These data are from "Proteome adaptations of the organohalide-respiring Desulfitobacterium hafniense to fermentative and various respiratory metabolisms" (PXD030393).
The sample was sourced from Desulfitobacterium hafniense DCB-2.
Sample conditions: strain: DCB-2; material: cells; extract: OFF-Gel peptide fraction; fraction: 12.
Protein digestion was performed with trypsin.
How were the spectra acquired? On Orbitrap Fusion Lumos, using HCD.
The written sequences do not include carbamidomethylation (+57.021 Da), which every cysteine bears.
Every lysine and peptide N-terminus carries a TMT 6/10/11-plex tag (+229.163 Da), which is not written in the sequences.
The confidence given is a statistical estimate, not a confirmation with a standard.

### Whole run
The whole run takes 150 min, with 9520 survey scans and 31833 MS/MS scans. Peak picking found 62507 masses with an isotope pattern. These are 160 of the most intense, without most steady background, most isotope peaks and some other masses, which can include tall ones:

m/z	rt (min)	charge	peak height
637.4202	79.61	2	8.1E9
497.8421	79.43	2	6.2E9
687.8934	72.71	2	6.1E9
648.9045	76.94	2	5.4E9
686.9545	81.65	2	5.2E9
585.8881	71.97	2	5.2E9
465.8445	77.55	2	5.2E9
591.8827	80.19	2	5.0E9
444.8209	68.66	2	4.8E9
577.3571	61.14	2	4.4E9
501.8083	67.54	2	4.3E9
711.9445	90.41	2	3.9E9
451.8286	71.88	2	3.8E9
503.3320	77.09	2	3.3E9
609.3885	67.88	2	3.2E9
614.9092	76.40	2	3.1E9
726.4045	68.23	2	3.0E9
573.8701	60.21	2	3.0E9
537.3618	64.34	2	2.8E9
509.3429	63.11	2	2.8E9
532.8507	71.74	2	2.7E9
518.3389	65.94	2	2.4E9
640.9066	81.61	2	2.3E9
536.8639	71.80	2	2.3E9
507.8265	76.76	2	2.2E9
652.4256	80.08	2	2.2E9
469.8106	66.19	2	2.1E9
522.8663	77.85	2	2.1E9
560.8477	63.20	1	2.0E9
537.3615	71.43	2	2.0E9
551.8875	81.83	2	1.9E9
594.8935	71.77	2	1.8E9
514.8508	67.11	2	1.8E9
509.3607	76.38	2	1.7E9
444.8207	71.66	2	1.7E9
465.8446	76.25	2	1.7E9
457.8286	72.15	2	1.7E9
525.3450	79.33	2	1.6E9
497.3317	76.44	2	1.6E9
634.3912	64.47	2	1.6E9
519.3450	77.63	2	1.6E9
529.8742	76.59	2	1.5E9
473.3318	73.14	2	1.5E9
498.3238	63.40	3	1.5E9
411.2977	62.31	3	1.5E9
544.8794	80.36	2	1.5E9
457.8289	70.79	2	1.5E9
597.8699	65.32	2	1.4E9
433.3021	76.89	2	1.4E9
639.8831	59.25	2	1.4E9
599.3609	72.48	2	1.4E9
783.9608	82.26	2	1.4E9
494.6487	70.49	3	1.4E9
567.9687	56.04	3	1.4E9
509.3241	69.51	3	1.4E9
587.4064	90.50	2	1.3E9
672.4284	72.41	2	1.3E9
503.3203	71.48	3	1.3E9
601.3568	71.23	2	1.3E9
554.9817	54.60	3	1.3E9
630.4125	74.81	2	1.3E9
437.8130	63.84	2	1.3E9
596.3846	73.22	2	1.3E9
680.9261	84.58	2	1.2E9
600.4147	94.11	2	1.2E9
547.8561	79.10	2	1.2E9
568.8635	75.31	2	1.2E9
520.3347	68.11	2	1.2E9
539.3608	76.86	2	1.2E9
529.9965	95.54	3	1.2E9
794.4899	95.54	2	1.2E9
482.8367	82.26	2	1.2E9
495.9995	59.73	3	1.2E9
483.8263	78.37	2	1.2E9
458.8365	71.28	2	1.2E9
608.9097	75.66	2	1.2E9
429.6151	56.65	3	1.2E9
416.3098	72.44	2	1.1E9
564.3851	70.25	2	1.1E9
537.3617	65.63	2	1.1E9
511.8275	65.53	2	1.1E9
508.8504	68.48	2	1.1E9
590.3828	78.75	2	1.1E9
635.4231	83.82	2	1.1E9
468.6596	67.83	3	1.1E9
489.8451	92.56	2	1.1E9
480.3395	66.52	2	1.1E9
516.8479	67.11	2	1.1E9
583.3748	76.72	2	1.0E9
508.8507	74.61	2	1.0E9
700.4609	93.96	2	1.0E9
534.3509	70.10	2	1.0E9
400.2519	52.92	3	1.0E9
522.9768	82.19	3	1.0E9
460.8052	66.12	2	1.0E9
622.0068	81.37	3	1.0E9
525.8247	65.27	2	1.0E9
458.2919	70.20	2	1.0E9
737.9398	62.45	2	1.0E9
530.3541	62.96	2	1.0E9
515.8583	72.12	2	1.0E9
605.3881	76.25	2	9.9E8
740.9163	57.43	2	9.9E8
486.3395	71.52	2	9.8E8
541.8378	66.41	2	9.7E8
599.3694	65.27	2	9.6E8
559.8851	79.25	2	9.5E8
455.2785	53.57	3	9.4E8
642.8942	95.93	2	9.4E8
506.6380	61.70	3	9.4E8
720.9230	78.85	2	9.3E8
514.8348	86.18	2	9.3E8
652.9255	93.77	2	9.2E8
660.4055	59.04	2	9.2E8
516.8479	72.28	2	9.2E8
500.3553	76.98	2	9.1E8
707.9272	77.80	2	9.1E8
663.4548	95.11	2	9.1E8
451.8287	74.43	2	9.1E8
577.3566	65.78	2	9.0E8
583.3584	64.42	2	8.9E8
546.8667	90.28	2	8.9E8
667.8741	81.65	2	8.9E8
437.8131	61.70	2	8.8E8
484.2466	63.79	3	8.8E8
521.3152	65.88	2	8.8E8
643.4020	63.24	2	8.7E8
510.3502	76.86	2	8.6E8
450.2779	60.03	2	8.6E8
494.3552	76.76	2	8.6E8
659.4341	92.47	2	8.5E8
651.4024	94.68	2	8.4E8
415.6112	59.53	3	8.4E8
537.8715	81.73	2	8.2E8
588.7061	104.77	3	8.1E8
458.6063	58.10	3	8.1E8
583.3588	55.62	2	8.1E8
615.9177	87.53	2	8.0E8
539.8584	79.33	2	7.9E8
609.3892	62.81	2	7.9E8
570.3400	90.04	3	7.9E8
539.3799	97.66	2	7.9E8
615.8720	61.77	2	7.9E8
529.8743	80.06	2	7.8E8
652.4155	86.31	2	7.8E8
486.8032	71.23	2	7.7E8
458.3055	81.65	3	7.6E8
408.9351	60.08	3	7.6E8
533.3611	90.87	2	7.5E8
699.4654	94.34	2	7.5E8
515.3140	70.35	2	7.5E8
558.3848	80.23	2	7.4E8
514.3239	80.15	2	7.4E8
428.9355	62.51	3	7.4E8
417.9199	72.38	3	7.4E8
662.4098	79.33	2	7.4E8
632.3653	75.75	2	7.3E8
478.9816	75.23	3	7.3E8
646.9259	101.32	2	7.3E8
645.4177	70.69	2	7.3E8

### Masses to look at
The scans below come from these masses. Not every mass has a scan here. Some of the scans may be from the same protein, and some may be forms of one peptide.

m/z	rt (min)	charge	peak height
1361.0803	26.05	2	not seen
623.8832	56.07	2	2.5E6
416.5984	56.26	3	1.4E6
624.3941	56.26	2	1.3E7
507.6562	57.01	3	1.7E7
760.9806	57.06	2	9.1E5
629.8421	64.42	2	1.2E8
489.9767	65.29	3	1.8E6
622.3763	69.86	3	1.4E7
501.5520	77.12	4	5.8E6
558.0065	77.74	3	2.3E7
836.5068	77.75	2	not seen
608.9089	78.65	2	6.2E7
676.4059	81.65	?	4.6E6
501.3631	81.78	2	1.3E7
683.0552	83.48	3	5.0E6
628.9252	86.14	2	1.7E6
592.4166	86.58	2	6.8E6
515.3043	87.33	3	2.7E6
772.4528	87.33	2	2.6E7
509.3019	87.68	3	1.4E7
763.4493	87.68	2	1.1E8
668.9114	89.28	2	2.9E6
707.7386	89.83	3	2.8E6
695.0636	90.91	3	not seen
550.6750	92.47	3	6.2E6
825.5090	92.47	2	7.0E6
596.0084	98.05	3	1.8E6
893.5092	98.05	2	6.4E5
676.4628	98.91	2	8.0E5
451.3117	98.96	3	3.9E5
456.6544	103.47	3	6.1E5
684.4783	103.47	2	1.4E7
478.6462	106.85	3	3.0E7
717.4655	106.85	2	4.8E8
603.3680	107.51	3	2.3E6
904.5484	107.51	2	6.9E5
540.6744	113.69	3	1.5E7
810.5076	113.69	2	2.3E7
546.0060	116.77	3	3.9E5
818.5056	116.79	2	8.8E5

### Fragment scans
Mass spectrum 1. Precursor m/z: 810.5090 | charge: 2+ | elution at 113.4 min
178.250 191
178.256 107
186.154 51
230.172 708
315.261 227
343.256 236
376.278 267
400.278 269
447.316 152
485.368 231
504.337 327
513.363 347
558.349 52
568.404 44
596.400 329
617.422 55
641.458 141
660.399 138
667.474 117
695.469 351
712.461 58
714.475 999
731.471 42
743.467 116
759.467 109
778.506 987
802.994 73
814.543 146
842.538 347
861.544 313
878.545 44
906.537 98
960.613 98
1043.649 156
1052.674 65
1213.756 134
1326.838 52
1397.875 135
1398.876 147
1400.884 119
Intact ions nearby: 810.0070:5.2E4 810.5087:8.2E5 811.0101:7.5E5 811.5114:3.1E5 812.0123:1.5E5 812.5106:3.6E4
Interpreted peaks: 230.172 [intact tag], 315.261 [a1], 343.256 [b1], 376.278 [y1], 400.278 [b2], 447.316 [y2], 485.368 [a3], 504.337 [y3], 513.363 [b3], 596.400 [b4-64], 617.422 [y4], 660.399 [b4], 695.469 [b5-64], 714.475 [y5], 731.471 [a5], 759.467 [b5], 778.506 [precursor-64^2], 842.538 [b6-64], 861.544 [y6], 878.545 [a6], 906.537 [b6], 960.613 [y7], 1043.649 [y8-64], 1052.674 [b8-64], 1213.756 [y10-64]
Assignment: LGLM(ox)VFPLGAK 99%

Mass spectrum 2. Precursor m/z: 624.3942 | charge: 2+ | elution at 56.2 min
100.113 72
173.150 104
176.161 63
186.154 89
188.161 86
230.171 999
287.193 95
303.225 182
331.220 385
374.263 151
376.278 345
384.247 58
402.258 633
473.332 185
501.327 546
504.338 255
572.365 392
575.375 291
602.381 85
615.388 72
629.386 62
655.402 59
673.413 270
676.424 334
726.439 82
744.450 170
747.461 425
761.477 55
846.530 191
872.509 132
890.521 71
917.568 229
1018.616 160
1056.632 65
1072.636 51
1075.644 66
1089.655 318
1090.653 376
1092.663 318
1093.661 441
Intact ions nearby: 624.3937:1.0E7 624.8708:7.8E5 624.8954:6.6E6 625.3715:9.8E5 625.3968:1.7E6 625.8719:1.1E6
Interpreted peaks: 230.171 [intact tag], 303.225 [a1], 331.220 [b1], 374.263 [a2], 376.278 [y1], 384.247 [b2-18], 402.258 [b2], 473.332 [a3], 501.327 [b3], 504.338 [y2], 572.365 [b4], 575.375 [y3], 615.388 [precursor-18^2], 655.402 [b5-18], 673.413 [b5], 676.424 [y4], 726.439 [b6-18], 744.450 [b6], 747.461 [y5], 846.530 [y6], 872.509 [b7], 917.568 [y7]
Assignment: TAVATAQK 99%

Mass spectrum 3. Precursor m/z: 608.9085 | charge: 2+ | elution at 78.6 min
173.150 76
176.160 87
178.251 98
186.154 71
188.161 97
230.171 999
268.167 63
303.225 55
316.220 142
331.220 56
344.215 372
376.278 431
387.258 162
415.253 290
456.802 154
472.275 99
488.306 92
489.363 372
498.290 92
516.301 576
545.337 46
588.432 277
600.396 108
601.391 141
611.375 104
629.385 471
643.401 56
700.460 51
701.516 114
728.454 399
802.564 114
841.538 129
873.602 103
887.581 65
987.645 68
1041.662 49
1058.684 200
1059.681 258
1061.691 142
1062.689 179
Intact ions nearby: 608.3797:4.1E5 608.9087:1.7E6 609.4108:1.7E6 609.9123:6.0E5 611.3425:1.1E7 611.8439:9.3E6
Interpreted peaks: 230.171 [intact tag], 316.220 [a1], 344.215 [b1], 376.278 [y1], 387.258 [a2], 415.253 [b2], 488.306 [a3], 489.363 [y2], 498.290 [b3-18], 516.301 [b3], 588.432 [y3], 600.396 [precursor-17^2], 601.391 [a4], 611.375 [b4-18], 629.385 [b4], 700.460 [a5], 701.516 [y4], 728.454 [b5], 802.564 [y5], 841.538 [b6], 873.602 [y6]
Assignment: NATIVLK 99%

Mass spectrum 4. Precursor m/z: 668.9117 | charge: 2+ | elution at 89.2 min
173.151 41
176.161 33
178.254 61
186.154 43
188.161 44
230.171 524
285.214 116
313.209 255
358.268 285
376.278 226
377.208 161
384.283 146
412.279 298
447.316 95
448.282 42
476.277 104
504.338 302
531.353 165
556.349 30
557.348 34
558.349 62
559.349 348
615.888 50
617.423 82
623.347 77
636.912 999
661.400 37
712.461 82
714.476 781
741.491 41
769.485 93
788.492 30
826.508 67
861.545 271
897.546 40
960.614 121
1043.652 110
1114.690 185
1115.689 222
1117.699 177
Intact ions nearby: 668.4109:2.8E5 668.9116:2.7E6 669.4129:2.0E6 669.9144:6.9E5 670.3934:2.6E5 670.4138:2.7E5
Compared with scan 1, this peptide measures about 283.19 Da lighter. Recurring here: that scan's y1, y2, y3, y4, y5, y6 and y7. Moved by the same mass: scan 1's b4 to 377.208 (b1 here), b5 to 476.277 (b2 here), b6 to 623.347 (b3 here).
Interpreted peaks: 230.171 [intact tag], 358.268 [y1-18], 376.278 [y1], 377.208 [b1], 412.279 [b2-64], 447.316 [y2], 448.282 [a2], 476.277 [b2], 504.338 [y3], 559.349 [b3-64], 617.423 [y4], 623.347 [b3], 636.912 [precursor-64^2], 714.476 [y5], 769.485 [b5-64], 826.508 [b6-64], 861.545 [y6], 897.546 [b7-64], 960.614 [y7]
Assignment: M(ox)VFPLGAK 99%

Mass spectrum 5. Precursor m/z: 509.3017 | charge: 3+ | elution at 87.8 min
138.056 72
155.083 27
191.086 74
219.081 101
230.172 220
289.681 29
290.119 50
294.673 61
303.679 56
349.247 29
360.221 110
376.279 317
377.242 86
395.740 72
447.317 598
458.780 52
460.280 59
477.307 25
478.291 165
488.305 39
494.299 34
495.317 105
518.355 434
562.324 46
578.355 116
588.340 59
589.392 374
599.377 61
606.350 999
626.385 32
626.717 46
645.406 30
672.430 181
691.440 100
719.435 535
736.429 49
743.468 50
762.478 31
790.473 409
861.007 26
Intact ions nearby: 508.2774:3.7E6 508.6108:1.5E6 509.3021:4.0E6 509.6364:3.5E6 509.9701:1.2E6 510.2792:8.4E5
Interpreted peaks: 191.086 [AM(ox)-28 internal], 219.081 [AM(ox) internal], 230.172 [intact tag], 290.119 [AM(ox)A internal], 349.247 [a1], 376.279 [y1], 377.242 [b1], 447.317 [y2], 460.280 [b2-18], 478.291 [b2], 518.355 [y3], 578.355 [a3], 588.340 [b3-18], 589.392 [y4], 606.350 [b3], 672.430 [y5-64], 691.440 [a4], 719.435 [b4], 736.429 [y5], 743.468 [y6-64], 762.478 [a5], 790.473 [b5]
Assignment: FTQLAM(ox)AAAK 99%

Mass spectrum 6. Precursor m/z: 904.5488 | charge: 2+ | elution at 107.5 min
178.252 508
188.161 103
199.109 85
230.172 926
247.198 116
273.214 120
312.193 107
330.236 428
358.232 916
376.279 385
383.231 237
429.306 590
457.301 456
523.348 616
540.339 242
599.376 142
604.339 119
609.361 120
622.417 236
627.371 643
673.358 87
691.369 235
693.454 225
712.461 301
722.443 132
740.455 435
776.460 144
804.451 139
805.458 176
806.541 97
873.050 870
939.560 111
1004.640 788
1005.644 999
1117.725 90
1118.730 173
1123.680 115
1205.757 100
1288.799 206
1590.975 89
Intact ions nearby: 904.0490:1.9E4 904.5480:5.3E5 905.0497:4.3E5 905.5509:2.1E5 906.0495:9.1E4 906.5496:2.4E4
Interpreted peaks: 199.109 [PT internal], 230.172 [intact tag], 312.193 [IPT internal], 330.236 [a1], 358.232 [b1], 376.279 [y1], 383.231 [PTLA internal], 429.306 [a2], 457.301 [b2], 523.348 [y2], 540.339 [b3-64], 604.339 [b3], 622.417 [y3], 627.371 [b4-64], 673.358 [b4-18], 691.369 [b4], 693.454 [y4], 740.455 [b5-64], 776.460 [a5], 804.451 [b5], 806.541 [y5], 1004.640 [y7], 1117.725 [y8]
Assignment: QVM(ox)SIPTLAVFK 99%

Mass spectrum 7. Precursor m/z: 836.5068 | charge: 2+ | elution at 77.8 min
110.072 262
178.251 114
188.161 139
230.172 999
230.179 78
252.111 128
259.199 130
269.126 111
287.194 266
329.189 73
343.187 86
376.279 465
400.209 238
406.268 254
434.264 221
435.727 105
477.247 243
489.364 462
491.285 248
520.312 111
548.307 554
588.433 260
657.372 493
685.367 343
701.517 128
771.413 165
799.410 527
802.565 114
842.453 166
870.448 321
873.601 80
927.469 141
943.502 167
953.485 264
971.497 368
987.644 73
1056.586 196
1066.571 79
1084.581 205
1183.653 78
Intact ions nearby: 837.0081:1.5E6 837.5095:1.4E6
Compared with scan 3, the neutral mass is about 455.20 Da heavier. The peaks in common include that scan's y1, y2, y3, y4, y5 and y6. Moved by the same mass: that scan's b1 to 799.410 (b6 here), b2 to 870.448 (b7 here), b3 to 971.497 (b8 here), b4 to 1084.581 (b9 here), b5 to 1183.653 (b10 here).
Interpreted peaks: 110.072 [imm(H)], 230.172 [intact tag], 252.111 [HN internal], 259.199 [a1], 287.194 [b1], 376.279 [y1], 400.209 [b6^2], 406.268 [a2], 434.264 [b2], 435.727 [b7^2], 477.247 [b8-18^2], 489.364 [y2], 491.285 [b3], 520.312 [a4], 548.307 [b4], 588.433 [y3], 657.372 [a5], 685.367 [b5], 701.517 [y4], 771.413 [a6], 799.410 [b6], 802.565 [y5], 842.453 [a7], 870.448 [b7], 873.601 [y6], 943.502 [a8], 953.485 [b8-18], 971.497 [b8], 987.644 [y7], 1056.586 [a9], 1066.571 [b9-18], 1084.581 [b9], 1183.653 [b10]
Assignment: GFGGHNATIVLK 99%

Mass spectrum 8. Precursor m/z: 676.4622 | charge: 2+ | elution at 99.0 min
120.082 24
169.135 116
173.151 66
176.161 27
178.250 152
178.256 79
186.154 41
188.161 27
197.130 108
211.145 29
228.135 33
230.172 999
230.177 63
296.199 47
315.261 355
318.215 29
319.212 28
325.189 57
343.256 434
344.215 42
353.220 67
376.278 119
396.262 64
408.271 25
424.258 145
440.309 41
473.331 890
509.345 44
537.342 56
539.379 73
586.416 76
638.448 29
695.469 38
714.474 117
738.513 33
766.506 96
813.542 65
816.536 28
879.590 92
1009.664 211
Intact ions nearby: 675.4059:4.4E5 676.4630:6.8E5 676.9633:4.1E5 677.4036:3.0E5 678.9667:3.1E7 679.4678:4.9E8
Interpreted peaks: 169.135 [PV-28 internal], 197.130 [PV internal], 211.145 [IP internal], 228.135 [VGA internal], 230.172 [intact tag], 296.199 [PVV internal], 315.261 [a1], 343.256 [b1], 353.220 [PVVG internal], 376.278 [y1], 424.258 [PVVGA internal], 440.309 [b2], 473.331 [y2], 537.342 [PVVGAI internal], 539.379 [b3], 586.416 [y3], 638.448 [b4], 695.469 [b5], 714.474 [y5], 738.513 [a6], 766.506 [b6], 813.542 [y6], 879.590 [b7], 1009.664 [y8]
Assignment: IPVVGAIPK 99%

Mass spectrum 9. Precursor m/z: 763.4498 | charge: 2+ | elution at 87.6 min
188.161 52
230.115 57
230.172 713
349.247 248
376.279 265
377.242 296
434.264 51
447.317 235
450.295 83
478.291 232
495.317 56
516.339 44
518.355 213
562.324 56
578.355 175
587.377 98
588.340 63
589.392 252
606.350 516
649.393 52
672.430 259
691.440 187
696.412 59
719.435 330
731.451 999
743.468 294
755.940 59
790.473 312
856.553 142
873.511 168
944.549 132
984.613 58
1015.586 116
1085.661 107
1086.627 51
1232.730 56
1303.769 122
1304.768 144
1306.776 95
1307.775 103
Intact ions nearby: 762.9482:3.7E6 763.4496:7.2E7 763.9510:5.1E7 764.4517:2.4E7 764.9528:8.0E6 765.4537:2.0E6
The same neutral mass as scan 5, in a different charge state and at about the same time. The peaks in common include that scan's b2, b3, b4, b5, y1, y2, y3 and y4.
Interpreted peaks: 230.115 [TQ internal], 230.172 [intact tag], 349.247 [a1], 376.279 [y1], 377.242 [b1], 447.317 [y2], 450.295 [a2], 478.291 [b2], 518.355 [y3], 578.355 [a3], 588.340 [b3-18], 589.392 [y4], 606.350 [b3], 672.430 [y5-64], 691.440 [a4], 719.435 [b4], 731.451 [precursor-64^2], 743.468 [y6-64], 790.473 [b5], 856.553 [y7-64], 873.511 [b6-64], 944.549 [b7-64], 984.613 [y8-64], 1015.586 [b8-64], 1085.661 [y9-64], 1086.627 [b9-64]
Assignment: FTQLAM(ox)AAAK 99%

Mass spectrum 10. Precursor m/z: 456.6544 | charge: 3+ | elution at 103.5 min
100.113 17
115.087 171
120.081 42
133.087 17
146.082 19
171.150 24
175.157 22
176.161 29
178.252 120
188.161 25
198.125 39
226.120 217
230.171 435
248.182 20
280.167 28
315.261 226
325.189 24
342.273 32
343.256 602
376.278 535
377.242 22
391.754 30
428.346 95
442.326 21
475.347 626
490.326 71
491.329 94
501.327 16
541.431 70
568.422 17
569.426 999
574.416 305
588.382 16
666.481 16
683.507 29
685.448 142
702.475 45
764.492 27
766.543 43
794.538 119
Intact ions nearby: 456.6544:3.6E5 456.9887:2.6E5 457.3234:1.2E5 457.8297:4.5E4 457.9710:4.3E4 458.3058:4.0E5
Interpreted peaks: 198.125 [PQ-28 internal], 226.120 [PQ internal], 230.171 [intact tag], 315.261 [a1], 325.189 [PQV internal], 343.256 [b1], 376.278 [y1], 391.754 [y5-17^2], 428.346 [a2], 475.347 [y2], 541.431 [a3], 569.426 [b3], 574.416 [y3], 666.481 [b4], 685.448 [y4-17], 702.475 [y4], 766.543 [a5], 794.538 [b5]
Assignment: IILPQVVK 99%

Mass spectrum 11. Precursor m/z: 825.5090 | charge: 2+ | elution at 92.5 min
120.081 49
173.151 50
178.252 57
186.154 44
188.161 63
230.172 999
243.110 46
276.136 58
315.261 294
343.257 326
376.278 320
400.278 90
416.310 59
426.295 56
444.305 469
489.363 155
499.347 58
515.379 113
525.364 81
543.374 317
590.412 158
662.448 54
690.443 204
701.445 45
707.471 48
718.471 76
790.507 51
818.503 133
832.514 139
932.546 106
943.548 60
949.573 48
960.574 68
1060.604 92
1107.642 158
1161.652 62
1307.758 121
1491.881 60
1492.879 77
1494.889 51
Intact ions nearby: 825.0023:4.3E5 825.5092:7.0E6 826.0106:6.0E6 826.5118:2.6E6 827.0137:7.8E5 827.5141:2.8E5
Interpreted peaks: 120.081 [imm(F)], 230.172 [intact tag], 243.110 [QN internal], 276.136 [FQ internal], 315.261 [a1], 343.257 [b1], 376.278 [y1], 416.310 [a2], 426.295 [b2-18], 444.305 [b2], 489.363 [y2], 515.379 [a3], 525.364 [b3-18], 543.374 [b3], 590.412 [y3], 662.448 [a4], 690.443 [b4], 701.445 [y4-17], 718.471 [y4], 790.507 [a5], 818.503 [b5], 832.514 [y5], 932.546 [b6], 943.548 [y6-17], 960.574 [y6], 1060.604 [b7], 1107.642 [y7], 1161.652 [b8], 1307.758 [y9]
Assignment: ITVFQNQTLK 99%

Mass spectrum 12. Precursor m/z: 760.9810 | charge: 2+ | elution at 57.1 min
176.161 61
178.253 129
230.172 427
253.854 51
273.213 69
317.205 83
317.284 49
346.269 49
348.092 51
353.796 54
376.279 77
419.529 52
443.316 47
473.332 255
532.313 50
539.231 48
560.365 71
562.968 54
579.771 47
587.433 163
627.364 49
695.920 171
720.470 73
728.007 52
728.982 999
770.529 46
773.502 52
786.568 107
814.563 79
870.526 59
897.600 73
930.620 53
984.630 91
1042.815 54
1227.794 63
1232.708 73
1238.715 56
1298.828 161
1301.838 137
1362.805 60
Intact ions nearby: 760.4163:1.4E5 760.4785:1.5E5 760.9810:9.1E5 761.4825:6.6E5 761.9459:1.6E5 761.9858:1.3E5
Interpreted peaks: 230.172 [intact tag], 376.279 [y1], 473.332 [y2], 560.365 [y3], 587.433 [b1], 728.982 [precursor-64^2], 786.568 [a3], 814.563 [b3], 870.526 [y6-64], 897.600 [b4-64], 984.630 [b5-64]
Assignment: KLNM(ox)SPK 98%

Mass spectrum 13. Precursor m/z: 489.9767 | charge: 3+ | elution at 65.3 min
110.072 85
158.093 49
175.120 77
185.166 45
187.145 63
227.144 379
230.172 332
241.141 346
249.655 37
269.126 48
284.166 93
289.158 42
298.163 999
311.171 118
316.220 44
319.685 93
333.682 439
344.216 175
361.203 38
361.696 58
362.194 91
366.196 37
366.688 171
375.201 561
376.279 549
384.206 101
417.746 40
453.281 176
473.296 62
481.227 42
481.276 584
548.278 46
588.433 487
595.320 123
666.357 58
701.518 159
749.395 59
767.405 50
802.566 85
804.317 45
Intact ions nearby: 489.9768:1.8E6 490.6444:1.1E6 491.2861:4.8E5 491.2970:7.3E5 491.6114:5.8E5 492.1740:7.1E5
Compared with scan 7, the neutral mass is about 204.09 Da lighter. Recurring here: scan 7's y1, y3, y4 and y5. Shifted by that mass, divided by the ion's charge: scan 7's b4 to 344.216 (b2 here), b5 to 481.276 (b3 here), b6 to 595.320 (b4 here), b6^2 to 298.163 (b4^2 here), b7 to 666.357 (b5 here).
Interpreted peaks: 110.072 [imm(H)], 230.172 [intact tag], 241.141 [b3^2], 289.158 [b4-18^2], 298.163 [b4^2], 316.220 [a2], 333.682 [b5^2], 344.216 [b2], 375.201 [b6-18^2], 376.279 [y1], 384.206 [b6^2], 453.281 [a3], 481.276 [b3], 588.433 [y3], 595.320 [b4], 666.357 [b5], 701.518 [y4], 749.395 [b6-18], 767.405 [b6], 802.566 [y5]
Assignment: GGHNATIVLK 99%

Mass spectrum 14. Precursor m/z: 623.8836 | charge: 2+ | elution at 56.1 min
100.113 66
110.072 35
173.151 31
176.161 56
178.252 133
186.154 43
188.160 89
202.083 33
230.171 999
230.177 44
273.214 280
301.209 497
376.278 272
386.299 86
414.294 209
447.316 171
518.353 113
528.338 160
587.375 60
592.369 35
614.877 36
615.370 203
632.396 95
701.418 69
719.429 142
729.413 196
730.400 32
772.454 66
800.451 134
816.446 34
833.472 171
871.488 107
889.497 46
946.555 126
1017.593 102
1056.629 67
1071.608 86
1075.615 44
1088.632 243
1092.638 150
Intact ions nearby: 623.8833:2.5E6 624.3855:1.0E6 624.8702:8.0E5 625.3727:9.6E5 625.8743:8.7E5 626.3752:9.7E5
Interpreted peaks: 202.083 [NS internal], 230.171 [intact tag], 273.214 [a1], 301.209 [b1], 376.278 [y1], 386.299 [a2], 414.294 [b2], 447.316 [y2], 518.353 [y3], 528.338 [b3], 587.375 [a4], 614.877 [precursor-18^2], 615.370 [b4], 632.396 [y4], 701.418 [y5-18], 719.429 [y5], 729.413 [b5], 772.454 [a6], 800.451 [b6], 816.446 [y6-17], 833.472 [y6], 871.488 [b7], 946.555 [y7]
Assignment: AINSNAAK 99%

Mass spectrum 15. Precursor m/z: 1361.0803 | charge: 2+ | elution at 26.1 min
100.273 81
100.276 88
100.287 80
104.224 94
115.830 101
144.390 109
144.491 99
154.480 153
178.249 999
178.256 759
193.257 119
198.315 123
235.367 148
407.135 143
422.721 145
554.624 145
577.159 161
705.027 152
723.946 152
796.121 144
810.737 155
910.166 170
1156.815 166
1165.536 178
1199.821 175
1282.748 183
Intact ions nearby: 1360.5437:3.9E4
Interpreted peaks: none
Assignment: unknown

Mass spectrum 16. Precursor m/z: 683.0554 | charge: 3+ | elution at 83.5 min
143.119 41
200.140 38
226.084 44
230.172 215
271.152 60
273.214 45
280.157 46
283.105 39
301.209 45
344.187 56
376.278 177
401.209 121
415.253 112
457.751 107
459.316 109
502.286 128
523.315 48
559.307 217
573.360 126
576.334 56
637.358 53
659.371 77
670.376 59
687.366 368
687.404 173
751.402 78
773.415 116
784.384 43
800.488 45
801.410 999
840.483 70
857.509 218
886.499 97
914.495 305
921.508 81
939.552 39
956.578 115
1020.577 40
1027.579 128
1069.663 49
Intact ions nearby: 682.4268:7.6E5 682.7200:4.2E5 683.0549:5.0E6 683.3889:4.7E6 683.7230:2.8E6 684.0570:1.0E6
Interpreted peaks: none
Assignment: unknown

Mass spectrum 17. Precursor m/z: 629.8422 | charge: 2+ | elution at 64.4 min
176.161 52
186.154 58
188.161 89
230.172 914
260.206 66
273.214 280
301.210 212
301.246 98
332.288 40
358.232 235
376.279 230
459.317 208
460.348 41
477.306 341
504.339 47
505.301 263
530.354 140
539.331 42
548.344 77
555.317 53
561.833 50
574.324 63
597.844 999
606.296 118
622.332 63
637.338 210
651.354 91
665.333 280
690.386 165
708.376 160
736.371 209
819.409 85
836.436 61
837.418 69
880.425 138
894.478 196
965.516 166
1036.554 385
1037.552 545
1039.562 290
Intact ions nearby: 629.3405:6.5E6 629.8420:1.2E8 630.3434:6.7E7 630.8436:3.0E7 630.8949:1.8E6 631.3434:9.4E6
Interpreted peaks: 230.172 [intact tag], 273.214 [a1], 301.210 [b1], 358.232 [b2], 376.279 [y1], 459.317 [y2-64], 477.306 [a3], 505.301 [b3], 530.354 [y3-64], 597.844 [precursor-64^2], 637.338 [a4], 665.333 [b4], 690.386 [y4-64], 708.376 [a5], 736.371 [b5], 819.409 [b6-64], 894.478 [y6-64]
Assignment: AGFCAM(ox)K 99%

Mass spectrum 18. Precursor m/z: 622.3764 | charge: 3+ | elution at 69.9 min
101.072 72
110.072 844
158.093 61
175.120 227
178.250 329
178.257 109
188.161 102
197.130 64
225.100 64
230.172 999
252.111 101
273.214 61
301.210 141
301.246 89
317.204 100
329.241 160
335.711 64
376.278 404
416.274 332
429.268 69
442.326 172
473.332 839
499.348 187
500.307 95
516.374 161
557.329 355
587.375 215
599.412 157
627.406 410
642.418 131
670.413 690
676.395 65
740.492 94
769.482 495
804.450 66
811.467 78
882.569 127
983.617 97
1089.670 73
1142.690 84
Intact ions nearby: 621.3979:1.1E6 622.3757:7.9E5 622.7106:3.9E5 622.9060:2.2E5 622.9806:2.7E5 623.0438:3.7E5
Interpreted peaks: 101.072 [imm(Q)], 110.072 [imm(H)], 225.100 [SH internal], 230.172 [intact tag], 252.111 [HN internal], 273.214 [a1], 301.210 [b1], 376.278 [y1], 429.268 [b2], 473.332 [y2], 500.307 [b3], 557.329 [b4], 587.375 [y3], 642.418 [a5], 670.413 [b5], 769.482 [b6], 811.467 [y5], 882.569 [b7], 983.617 [b8]
Assignment: AQAGLVITASHNPK 99%

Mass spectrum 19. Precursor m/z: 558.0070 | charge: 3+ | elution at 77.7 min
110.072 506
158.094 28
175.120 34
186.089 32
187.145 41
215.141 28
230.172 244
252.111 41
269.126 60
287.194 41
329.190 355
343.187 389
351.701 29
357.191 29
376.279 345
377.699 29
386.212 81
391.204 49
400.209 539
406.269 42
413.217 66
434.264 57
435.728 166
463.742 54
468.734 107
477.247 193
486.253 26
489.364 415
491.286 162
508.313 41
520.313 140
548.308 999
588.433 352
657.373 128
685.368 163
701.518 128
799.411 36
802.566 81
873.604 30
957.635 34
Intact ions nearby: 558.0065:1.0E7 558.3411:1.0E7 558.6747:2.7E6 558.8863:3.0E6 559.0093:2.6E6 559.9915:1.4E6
The same neutral mass as scan 7, in a different charge state and at about the same time. Recurring here: that scan's b6^2, b7^2, y1, y2, y3, y4, y5 and y6.
Interpreted peaks: 110.072 [imm(H)], 158.094 [NA-28 internal], 186.089 [NA internal], 187.145 [TI-28 internal], 215.141 [TI internal], 230.172 [intact tag], 252.111 [HN internal], 287.194 [b1], 343.187 [b5^2], 376.279 [y1], 391.204 [b6-18^2], 400.209 [b6^2], 406.269 [a2], 434.264 [b2], 435.728 [b7^2], 477.247 [b8-18^2], 486.253 [b8^2], 489.364 [y2], 491.286 [b3], 520.313 [a4], 548.308 [b4], 588.433 [y3], 657.373 [a5], 685.368 [b5], 701.518 [y4], 799.411 [b6], 802.566 [y5], 873.604 [y6]
Assignment: GFGGHNATIVLK 99%

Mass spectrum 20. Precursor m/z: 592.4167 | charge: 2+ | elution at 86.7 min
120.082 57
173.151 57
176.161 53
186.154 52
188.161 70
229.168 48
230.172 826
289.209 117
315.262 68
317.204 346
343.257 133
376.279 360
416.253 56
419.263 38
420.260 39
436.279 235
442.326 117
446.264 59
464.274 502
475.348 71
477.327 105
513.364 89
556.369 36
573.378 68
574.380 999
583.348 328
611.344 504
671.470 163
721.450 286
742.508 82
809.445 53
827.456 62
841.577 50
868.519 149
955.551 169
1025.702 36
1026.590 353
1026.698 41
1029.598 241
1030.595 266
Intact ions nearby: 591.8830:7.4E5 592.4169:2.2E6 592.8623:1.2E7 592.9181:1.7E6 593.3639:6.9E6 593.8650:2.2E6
Interpreted peaks: 230.172 [intact tag], 315.262 [a1], 343.257 [b1], 376.279 [y1], 442.326 [b2], 475.348 [y2], 513.364 [b3], 671.470 [y4], 742.508 [y5], 841.577 [y6]
Assignment: LVAPVVK 99%

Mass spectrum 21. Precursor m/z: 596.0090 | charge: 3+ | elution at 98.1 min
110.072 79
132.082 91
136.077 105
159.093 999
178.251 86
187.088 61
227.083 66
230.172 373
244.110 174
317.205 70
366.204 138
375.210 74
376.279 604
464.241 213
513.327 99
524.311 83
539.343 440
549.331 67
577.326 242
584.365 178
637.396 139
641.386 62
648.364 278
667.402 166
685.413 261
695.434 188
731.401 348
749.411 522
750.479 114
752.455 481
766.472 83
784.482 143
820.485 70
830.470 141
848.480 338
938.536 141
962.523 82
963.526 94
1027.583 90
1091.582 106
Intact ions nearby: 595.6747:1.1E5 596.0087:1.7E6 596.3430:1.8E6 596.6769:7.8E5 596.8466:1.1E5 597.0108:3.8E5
Interpreted peaks: 136.077 [imm(Y)], 159.093 [imm(W)], 230.172 [intact tag], 244.110 [WG internal], 317.205 [b1], 376.279 [y1], 464.241 [b2], 513.327 [b3-64], 539.343 [y2], 549.331 [a3], 577.326 [b3], 584.365 [b4-64], 648.364 [b4], 685.413 [b5-64], 695.434 [y4], 731.401 [b5-18], 749.411 [b5], 752.455 [y5], 784.482 [b6-64], 820.485 [a6], 830.470 [b6-18], 848.480 [b6], 938.536 [y6], 1027.583 [b8-64], 1091.582 [b8]
Assignment: SM(ox)LATVWGVGYK 99%

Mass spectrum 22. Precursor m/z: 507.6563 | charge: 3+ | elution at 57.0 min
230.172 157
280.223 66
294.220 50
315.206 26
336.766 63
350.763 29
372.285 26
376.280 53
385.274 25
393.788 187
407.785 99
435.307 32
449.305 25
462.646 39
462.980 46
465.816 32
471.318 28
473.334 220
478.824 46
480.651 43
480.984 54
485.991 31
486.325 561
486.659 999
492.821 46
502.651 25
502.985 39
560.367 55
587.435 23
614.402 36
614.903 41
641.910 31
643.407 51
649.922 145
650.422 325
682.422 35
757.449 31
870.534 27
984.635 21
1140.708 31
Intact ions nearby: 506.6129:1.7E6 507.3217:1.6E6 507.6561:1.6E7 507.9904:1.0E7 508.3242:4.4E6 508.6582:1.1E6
Same neutral mass as scan 12, at another charge and at about the same time. The peaks in common include that scan's b1, y1, y2 and y3.
Interpreted peaks: 230.172 [intact tag], 294.220 [b1^2], 350.763 [b2^2], 376.280 [y1], 407.785 [b3^2], 473.334 [y2], 486.325 [precursor-64^3], 560.367 [y3], 587.435 [b1], 643.407 [y4-64], 757.449 [y5-64], 870.534 [y6-64], 984.635 [b5-64]
Assignment: KLNM(ox)SPK 90%

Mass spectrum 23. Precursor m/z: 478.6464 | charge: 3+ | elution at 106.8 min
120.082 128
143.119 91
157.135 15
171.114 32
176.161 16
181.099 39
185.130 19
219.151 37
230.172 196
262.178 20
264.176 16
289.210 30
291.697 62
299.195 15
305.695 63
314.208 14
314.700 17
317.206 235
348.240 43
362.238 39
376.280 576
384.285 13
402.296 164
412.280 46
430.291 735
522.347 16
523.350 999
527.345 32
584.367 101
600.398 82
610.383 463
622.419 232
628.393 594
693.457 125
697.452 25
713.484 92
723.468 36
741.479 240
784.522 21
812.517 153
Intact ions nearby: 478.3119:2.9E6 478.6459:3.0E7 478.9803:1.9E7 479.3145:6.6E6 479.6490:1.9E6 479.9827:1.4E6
Against scan 6, the neutral mass is about 374.17 Da lighter. The peaks in common include scan 6's y1, y2, y3 and y4. Moved by the same mass: that scan's b4 to 317.206 (b1 here), b5 to 430.291 (b2 here).
Interpreted peaks: 120.082 [imm(F)], 143.119 [AV-28 internal], 157.135 [LA-28 internal], 171.114 [AV internal], 185.130 [LA internal], 230.172 [intact tag], 262.178 [y2^2], 289.210 [a1], 317.206 [b1], 376.280 [y1], 402.296 [a2], 412.280 [b2-18], 430.291 [b2], 523.350 [y2], 527.345 [b3], 600.398 [a4], 610.383 [b4-18], 622.419 [y3], 628.393 [b4], 693.457 [y4], 713.484 [a5], 723.468 [b5-18], 741.479 [b5], 784.522 [a6], 812.517 [b6]
Assignment: SIPTLAVFK 99%

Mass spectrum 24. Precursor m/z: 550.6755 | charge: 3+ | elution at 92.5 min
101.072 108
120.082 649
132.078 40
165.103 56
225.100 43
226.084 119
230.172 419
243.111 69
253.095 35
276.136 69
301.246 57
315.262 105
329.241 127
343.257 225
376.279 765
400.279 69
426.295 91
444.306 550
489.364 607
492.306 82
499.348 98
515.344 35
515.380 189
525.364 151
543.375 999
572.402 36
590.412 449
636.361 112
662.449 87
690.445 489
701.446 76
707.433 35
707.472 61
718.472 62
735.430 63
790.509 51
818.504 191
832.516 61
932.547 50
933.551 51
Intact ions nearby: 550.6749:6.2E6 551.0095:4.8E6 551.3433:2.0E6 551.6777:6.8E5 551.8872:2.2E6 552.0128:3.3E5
The same neutral mass as scan 11, in a different charge state and at about the same time. Recurring here: scan 11's b4, b5, b6, y1, y2, y3, y4 and y5.
Interpreted peaks: 101.072 [imm(Q)], 120.082 [imm(F)], 230.172 [intact tag], 243.111 [QN internal], 276.136 [FQ internal], 315.262 [a1], 343.257 [b1], 376.279 [y1], 426.295 [b2-18], 444.306 [b2], 489.364 [y2], 515.380 [a3], 525.364 [b3-18], 543.375 [b3], 572.402 [y3-18], 590.412 [y3], 662.449 [a4], 690.445 [b4], 701.446 [y4-17], 718.472 [y4], 790.509 [a5], 818.504 [b5], 832.516 [y5], 932.547 [b6], 933.551 [b6 isotope]
Assignment: ITVFQNQTLK 99%

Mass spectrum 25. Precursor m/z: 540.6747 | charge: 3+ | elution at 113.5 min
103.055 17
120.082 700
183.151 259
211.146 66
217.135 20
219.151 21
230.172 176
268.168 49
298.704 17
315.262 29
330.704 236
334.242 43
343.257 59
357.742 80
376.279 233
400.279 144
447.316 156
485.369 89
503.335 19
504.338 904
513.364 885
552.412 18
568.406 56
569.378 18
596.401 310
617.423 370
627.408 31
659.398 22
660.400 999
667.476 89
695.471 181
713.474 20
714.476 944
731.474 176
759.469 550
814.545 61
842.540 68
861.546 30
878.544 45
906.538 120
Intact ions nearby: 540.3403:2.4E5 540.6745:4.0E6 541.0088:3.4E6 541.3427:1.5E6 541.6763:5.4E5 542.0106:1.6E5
Same neutral mass as scan 1, in a different charge state and at about the same time. The peaks in common include scan 1's b5, b6, y1, y2, y3, y4, y5 and y6.
Interpreted peaks: 120.082 [imm(F)], 183.151 [PL-28 internal], 211.146 [PL internal], 230.172 [intact tag], 268.168 [PLG internal], 315.262 [a1], 343.257 [b1], 357.742 [y5^2], 376.279 [y1], 400.279 [b2], 447.316 [y2], 485.369 [a3], 504.338 [y3], 513.364 [b3], 596.401 [b4-64], 617.423 [y4], 660.400 [b4], 695.471 [b5-64], 714.476 [y5], 731.474 [a5], 759.469 [b5], 842.540 [b6-64], 861.546 [y6], 878.544 [a6], 906.538 [b6]
Assignment: LGLM(ox)VFPLGAK 99%

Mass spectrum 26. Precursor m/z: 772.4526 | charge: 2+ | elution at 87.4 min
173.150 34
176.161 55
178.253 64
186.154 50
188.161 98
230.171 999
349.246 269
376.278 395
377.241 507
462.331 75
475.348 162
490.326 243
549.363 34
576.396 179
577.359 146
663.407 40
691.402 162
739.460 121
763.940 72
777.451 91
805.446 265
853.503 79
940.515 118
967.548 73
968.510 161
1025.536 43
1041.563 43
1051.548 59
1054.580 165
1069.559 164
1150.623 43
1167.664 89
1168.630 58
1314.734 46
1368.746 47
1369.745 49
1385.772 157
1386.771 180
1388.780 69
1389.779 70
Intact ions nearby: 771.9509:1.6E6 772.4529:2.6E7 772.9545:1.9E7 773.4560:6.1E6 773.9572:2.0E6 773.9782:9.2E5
Interpreted peaks: 230.171 [intact tag], 349.246 [a1], 376.278 [y1], 377.241 [b1], 462.331 [a2], 475.348 [y2], 490.326 [b2], 549.363 [a3], 576.396 [y3], 577.359 [b3], 663.407 [a4], 691.402 [b4], 739.460 [y4], 763.940 [precursor-17^2], 777.451 [a5], 805.446 [b5], 853.503 [y5], 940.515 [a6], 967.548 [y6], 968.510 [b6], 1041.563 [a7], 1051.548 [b7-18], 1054.580 [y7], 1069.559 [b7], 1150.623 [b8-18], 1167.664 [y8], 1168.630 [b8]
Assignment: FLSNNYTVK 99%

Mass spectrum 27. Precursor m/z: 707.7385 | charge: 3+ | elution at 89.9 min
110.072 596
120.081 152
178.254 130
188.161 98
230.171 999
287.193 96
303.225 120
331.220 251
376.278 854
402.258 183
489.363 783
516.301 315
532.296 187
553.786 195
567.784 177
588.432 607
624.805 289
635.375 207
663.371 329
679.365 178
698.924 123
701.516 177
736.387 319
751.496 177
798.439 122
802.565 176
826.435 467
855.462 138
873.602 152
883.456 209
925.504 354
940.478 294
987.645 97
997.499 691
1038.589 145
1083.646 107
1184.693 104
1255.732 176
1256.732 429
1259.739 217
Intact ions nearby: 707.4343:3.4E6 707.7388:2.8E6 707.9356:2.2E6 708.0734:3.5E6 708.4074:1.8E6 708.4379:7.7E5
Compared with scan 19, this peptide measures about 449.19 Da heavier. Shared peaks include that scan's y1, y2, y3, y4, y5 and y6. Moved by the same mass, divided by the ion's charge: that scan's b1 to 736.387 (b5 here), b2 to 883.456 (b6 here), b3 to 940.478 (b7 here), b4 to 997.499 (b8 here), b5^2 to 567.784 (b9^2 here).
Interpreted peaks: 110.072 [imm(H)], 120.081 [imm(F)], 230.171 [intact tag], 376.278 [y1], 489.363 [y2], 532.296 [b3], 567.784 [b9^2], 588.432 [y3], 624.805 [b10^2], 679.365 [b4], 701.516 [y4], 736.387 [b5], 802.565 [y5], 855.462 [a6], 873.602 [y6], 883.456 [b6], 940.478 [b7], 987.645 [y7], 997.499 [b8]
Assignment: SNTFGFGGHNATIVLK 99%

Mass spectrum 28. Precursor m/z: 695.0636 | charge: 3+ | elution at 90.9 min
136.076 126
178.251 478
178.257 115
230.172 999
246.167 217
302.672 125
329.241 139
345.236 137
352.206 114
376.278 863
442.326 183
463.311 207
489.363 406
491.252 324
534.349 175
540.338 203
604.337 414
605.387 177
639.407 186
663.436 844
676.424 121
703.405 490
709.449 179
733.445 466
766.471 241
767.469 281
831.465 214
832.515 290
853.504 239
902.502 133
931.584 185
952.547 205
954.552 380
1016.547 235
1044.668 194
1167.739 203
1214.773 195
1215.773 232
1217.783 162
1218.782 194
Interpreted peaks: 136.076 [imm(Y)], 230.172 [intact tag], 376.278 [y1], 489.363 [y2], 491.252 [b2], 540.338 [b3-64], 604.337 [b3], 639.407 [b4-64], 703.405 [b4], 709.449 [y4], 766.471 [y5], 767.469 [b5-64], 831.465 [b5], 853.504 [y6], 902.502 [b6], 952.547 [b7-64], 954.552 [y7], 1016.547 [b7]
Assignment: M(ox)NLVQANITSGGYLK 99%

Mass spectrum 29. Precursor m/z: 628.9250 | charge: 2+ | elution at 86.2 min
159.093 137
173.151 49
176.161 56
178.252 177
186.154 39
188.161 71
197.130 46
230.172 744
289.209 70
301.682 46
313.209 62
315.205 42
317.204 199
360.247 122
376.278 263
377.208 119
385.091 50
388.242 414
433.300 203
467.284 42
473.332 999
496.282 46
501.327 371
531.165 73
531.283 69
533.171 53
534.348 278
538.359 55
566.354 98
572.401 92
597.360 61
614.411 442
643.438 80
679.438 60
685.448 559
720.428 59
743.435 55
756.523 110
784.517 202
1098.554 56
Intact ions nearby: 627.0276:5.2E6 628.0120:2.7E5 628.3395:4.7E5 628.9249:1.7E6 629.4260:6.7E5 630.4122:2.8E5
Interpreted peaks: 197.130 [VP internal], 230.172 [intact tag], 289.209 [a1], 317.204 [b1], 360.247 [a2], 376.278 [y1], 388.242 [b2], 473.332 [y2], 501.327 [b3], 572.401 [y3], 614.411 [b4], 643.438 [y4], 685.448 [b5], 756.523 [y5], 784.517 [b6]
Assignment: SAILAVPK 99%

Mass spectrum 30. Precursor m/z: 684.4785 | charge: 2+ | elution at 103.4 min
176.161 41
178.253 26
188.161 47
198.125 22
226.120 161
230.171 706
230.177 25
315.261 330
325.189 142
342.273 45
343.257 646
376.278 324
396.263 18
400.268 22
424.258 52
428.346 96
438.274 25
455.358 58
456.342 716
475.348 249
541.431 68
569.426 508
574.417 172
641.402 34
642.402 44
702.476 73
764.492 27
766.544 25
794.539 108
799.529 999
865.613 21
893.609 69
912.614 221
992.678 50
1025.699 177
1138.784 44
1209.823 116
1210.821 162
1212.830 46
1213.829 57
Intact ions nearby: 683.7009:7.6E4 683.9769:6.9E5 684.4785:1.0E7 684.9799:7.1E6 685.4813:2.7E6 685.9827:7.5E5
Same neutral mass as scan 10, in a different charge state and at about the same time. The peaks in common include that scan's b1, b3, b5, y1, y2, y3 and y4.
Interpreted peaks: 198.125 [PQ-28 internal], 226.120 [PQ internal], 230.171 [intact tag], 315.261 [a1], 325.189 [PQV internal], 343.257 [b1], 376.278 [y1], 400.268 [y5^2], 424.258 [PQVV internal], 428.346 [a2], 438.274 [LPQV internal], 456.342 [b2], 475.348 [y2], 541.431 [a3], 569.426 [b3], 574.417 [y3], 702.476 [y4], 766.544 [a5], 794.539 [b5], 799.529 [y5], 865.613 [a6], 893.609 [b6], 912.614 [y6], 992.678 [b7], 1025.699 [y7]
Assignment: IILPQVVK 99%

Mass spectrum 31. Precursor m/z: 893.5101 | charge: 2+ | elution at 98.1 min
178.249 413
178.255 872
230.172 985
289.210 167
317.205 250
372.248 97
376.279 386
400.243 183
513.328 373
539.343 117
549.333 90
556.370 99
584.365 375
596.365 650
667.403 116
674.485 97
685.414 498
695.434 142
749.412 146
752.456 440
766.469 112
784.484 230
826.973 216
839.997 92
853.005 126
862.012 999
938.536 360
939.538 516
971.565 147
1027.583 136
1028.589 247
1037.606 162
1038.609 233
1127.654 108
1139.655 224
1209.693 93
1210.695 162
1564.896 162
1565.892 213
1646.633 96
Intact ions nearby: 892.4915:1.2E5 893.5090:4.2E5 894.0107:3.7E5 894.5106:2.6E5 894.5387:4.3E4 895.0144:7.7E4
The same neutral mass as scan 21, at another charge and at about the same time. Shared peaks include that scan's b1, b5, y1, y2, y4, y5 and y6.
Interpreted peaks: 230.172 [intact tag], 289.210 [a1], 317.205 [b1], 376.279 [y1], 400.243 [b2-64], 513.328 [b3-64], 539.343 [y2], 549.333 [a3], 584.365 [b4-64], 596.365 [y3], 685.414 [b5-64], 695.434 [y4], 749.412 [b5], 752.456 [y5], 784.484 [b6-64], 938.536 [y6], 1027.583 [b8-64], 1037.606 [y7], 1209.693 [y9]
Assignment: SM(ox)LATVWGVGYK 99%

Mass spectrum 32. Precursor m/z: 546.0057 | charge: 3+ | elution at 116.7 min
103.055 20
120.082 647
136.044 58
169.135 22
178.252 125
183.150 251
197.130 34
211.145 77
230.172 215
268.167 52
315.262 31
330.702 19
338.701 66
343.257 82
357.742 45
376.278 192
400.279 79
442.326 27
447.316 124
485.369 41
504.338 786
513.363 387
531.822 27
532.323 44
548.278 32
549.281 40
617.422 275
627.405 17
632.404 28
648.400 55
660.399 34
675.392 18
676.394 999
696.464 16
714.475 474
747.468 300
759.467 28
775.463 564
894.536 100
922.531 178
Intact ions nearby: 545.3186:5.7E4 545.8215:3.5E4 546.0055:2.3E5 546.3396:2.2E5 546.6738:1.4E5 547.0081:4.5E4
Compared with scan 1, this peptide measures about 15.99 Da heavier. Shared peaks include scan 1's b1, b2, b3, y1, y2, y3, y4 and y5. Moved by the same mass: scan 1's b4 to 676.394, b5 to 775.463, b6 to 922.531.
Interpreted peaks: 120.082 [imm(F)], 183.150 [PL-28 internal], 211.145 [PL internal], 230.172 [intact tag], 268.167 [PLG internal], 315.262 [a1], 343.257 [b1], 357.742 [y5^2], 376.278 [y1], 400.279 [b2], 447.316 [y2], 485.369 [a3], 504.338 [y3], 513.363 [b3], 617.422 [y4], 648.400 [a4], 676.394 [b4], 714.475 [y5], 747.468 [a5], 775.463 [b5], 894.536 [a6], 922.531 [b6]
Assignment: LGLM(diox)VFPLGAK 90%

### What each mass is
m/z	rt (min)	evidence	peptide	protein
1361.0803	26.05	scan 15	unknown	-
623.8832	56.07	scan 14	AINSNAAK	Site-specific DNA-methyltransferase (adenine-specific) (B8FZG4)
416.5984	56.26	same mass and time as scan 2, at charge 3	TAVATAQK	Cell division protein (B8FYU4)
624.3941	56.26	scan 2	TAVATAQK	Cell division protein (B8FYU4)
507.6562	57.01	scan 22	KLNM(ox)SPK	topA
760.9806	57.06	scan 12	KLNM(ox)SPK	topA
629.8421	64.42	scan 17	AGFCAM(ox)K	3-oxoacyl-[acyl-carrier-protein] synthase 2 (B8FRS0)
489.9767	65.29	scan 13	GGHNATIVLK	3-oxoacyl-[acyl-carrier-protein] synthase 2 (B8FRS0)
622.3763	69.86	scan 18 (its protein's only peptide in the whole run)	AQAGLVITASHNPK	Phosphoglucomutase (B8FXC0) (rests on one peptide)
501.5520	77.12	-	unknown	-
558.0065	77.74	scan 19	GFGGHNATIVLK	3-oxoacyl-[acyl-carrier-protein] synthase 2 (B8FRS0)
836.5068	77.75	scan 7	GFGGHNATIVLK	3-oxoacyl-[acyl-carrier-protein] synthase 2 (B8FRS0)
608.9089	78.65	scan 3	NATIVLK	3-oxoacyl-[acyl-carrier-protein] synthase 2 (B8FRS0)
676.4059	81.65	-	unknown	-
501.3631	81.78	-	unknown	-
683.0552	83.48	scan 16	unknown	-
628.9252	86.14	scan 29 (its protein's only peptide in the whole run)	SAILAVPK	Ectoine/hydroxyectoine ABC transporter, permease protein EhuC (B8FW25) (rests on one peptide)
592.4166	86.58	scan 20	LVAPVVK	Site-specific DNA-methyltransferase (adenine-specific) (B8FZG4)
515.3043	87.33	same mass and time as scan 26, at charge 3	FLSNNYTVK	topA
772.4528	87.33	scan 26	FLSNNYTVK	topA
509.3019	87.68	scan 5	FTQLAM(ox)AAAK	3-oxoacyl-[acyl-carrier-protein] synthase 2 (B8FRS0)
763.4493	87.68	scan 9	FTQLAM(ox)AAAK	3-oxoacyl-[acyl-carrier-protein] synthase 2 (B8FRS0)
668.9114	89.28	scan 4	M(ox)VFPLGAK	Proton-translocating NADH-quinone oxidoreductase, chain M (B8FRJ8)
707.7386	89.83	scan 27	SNTFGFGGHNATIVLK	3-oxoacyl-[acyl-carrier-protein] synthase 2 (B8FRS0)
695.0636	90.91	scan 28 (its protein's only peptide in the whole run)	M(ox)NLVQANITSGGYLK	ABC transporter related (B8FUB2) (rests on one peptide)
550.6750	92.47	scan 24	ITVFQNQTLK	Cell division protein (B8FYU4)
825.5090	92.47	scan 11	ITVFQNQTLK	Cell division protein (B8FYU4)
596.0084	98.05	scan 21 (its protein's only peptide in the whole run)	SM(ox)LATVWGVGYK	Stage 0 sporulation protein A homolog (B8FRJ5) (rests on one peptide)
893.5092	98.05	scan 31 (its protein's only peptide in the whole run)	SM(ox)LATVWGVGYK	Stage 0 sporulation protein A homolog (B8FRJ5) (rests on one peptide)
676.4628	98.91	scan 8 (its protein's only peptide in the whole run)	IPVVGAIPK	cbiA (rests on one peptide)
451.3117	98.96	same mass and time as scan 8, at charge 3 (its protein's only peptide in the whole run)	IPVVGAIPK	cbiA (rests on one peptide)
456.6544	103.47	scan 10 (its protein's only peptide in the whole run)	IILPQVVK	Polar amino acid ABC transporter, inner membrane subunit (B8FWQ2) (rests on one peptide)
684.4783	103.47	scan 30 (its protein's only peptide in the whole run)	IILPQVVK	Polar amino acid ABC transporter, inner membrane subunit (B8FWQ2) (rests on one peptide)
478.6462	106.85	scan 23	SIPTLAVFK	Thioredoxin (B8FQR4)
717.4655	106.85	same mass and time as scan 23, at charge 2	SIPTLAVFK	Thioredoxin (B8FQR4)
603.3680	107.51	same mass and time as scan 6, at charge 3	QVM(ox)SIPTLAVFK	Thioredoxin (B8FQR4)
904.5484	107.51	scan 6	QVM(ox)SIPTLAVFK	Thioredoxin (B8FQR4)
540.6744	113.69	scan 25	LGLM(ox)VFPLGAK	Proton-translocating NADH-quinone oxidoreductase, chain M (B8FRJ8)
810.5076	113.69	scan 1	LGLM(ox)VFPLGAK	Proton-translocating NADH-quinone oxidoreductase, chain M (B8FRJ8)
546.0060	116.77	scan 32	LGLM(diox)VFPLGAK	Proton-translocating NADH-quinone oxidoreductase, chain M (B8FRJ8)
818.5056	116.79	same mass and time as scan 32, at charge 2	LGLM(diox)VFPLGAK	Proton-translocating NADH-quinone oxidoreductase, chain M (B8FRJ8)

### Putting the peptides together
- Scans 1, 4, 25 and 32: 2 peptides of Proton-translocating NADH-quinone oxidoreductase, chain M (Dhaf_3742, B8FRJ8). These scans cover residues 281-291 of its 519 residues.
- Scans 2, 11 and 24: 2 peptides of Cell division protein (Dhaf_2994, B8FYU4). These scans cover residues 85-92 and 525-534 of its 704 residues.
- Scans 3, 5, 7, 9, 13, 17, 19 and 27: 6 peptides of 3-oxoacyl-[acyl-carrier-protein] synthase 2 (Dhaf_3814, B8FRS0). These scans cover residues 74-83, 201-207 and 395-410 of its 412 residues.
- Scans 6 and 23: 2 peptides of Thioredoxin (Dhaf_3584, B8FQR4). These scans cover residues 73-84 of its 109 residues.
- Scans 12, 22 and 26: 2 peptides of DNA topoisomerase 1 (topA, B8FRH3). These scans cover residues 20-28 and 266-272 of its 696 residues.
- Scans 14 and 20: 2 peptides of Site-specific DNA-methyltransferase (adenine-specific) (Dhaf_0179, B8FZG4). These scans cover residues 6-12 and 258-265 of its 278 residues.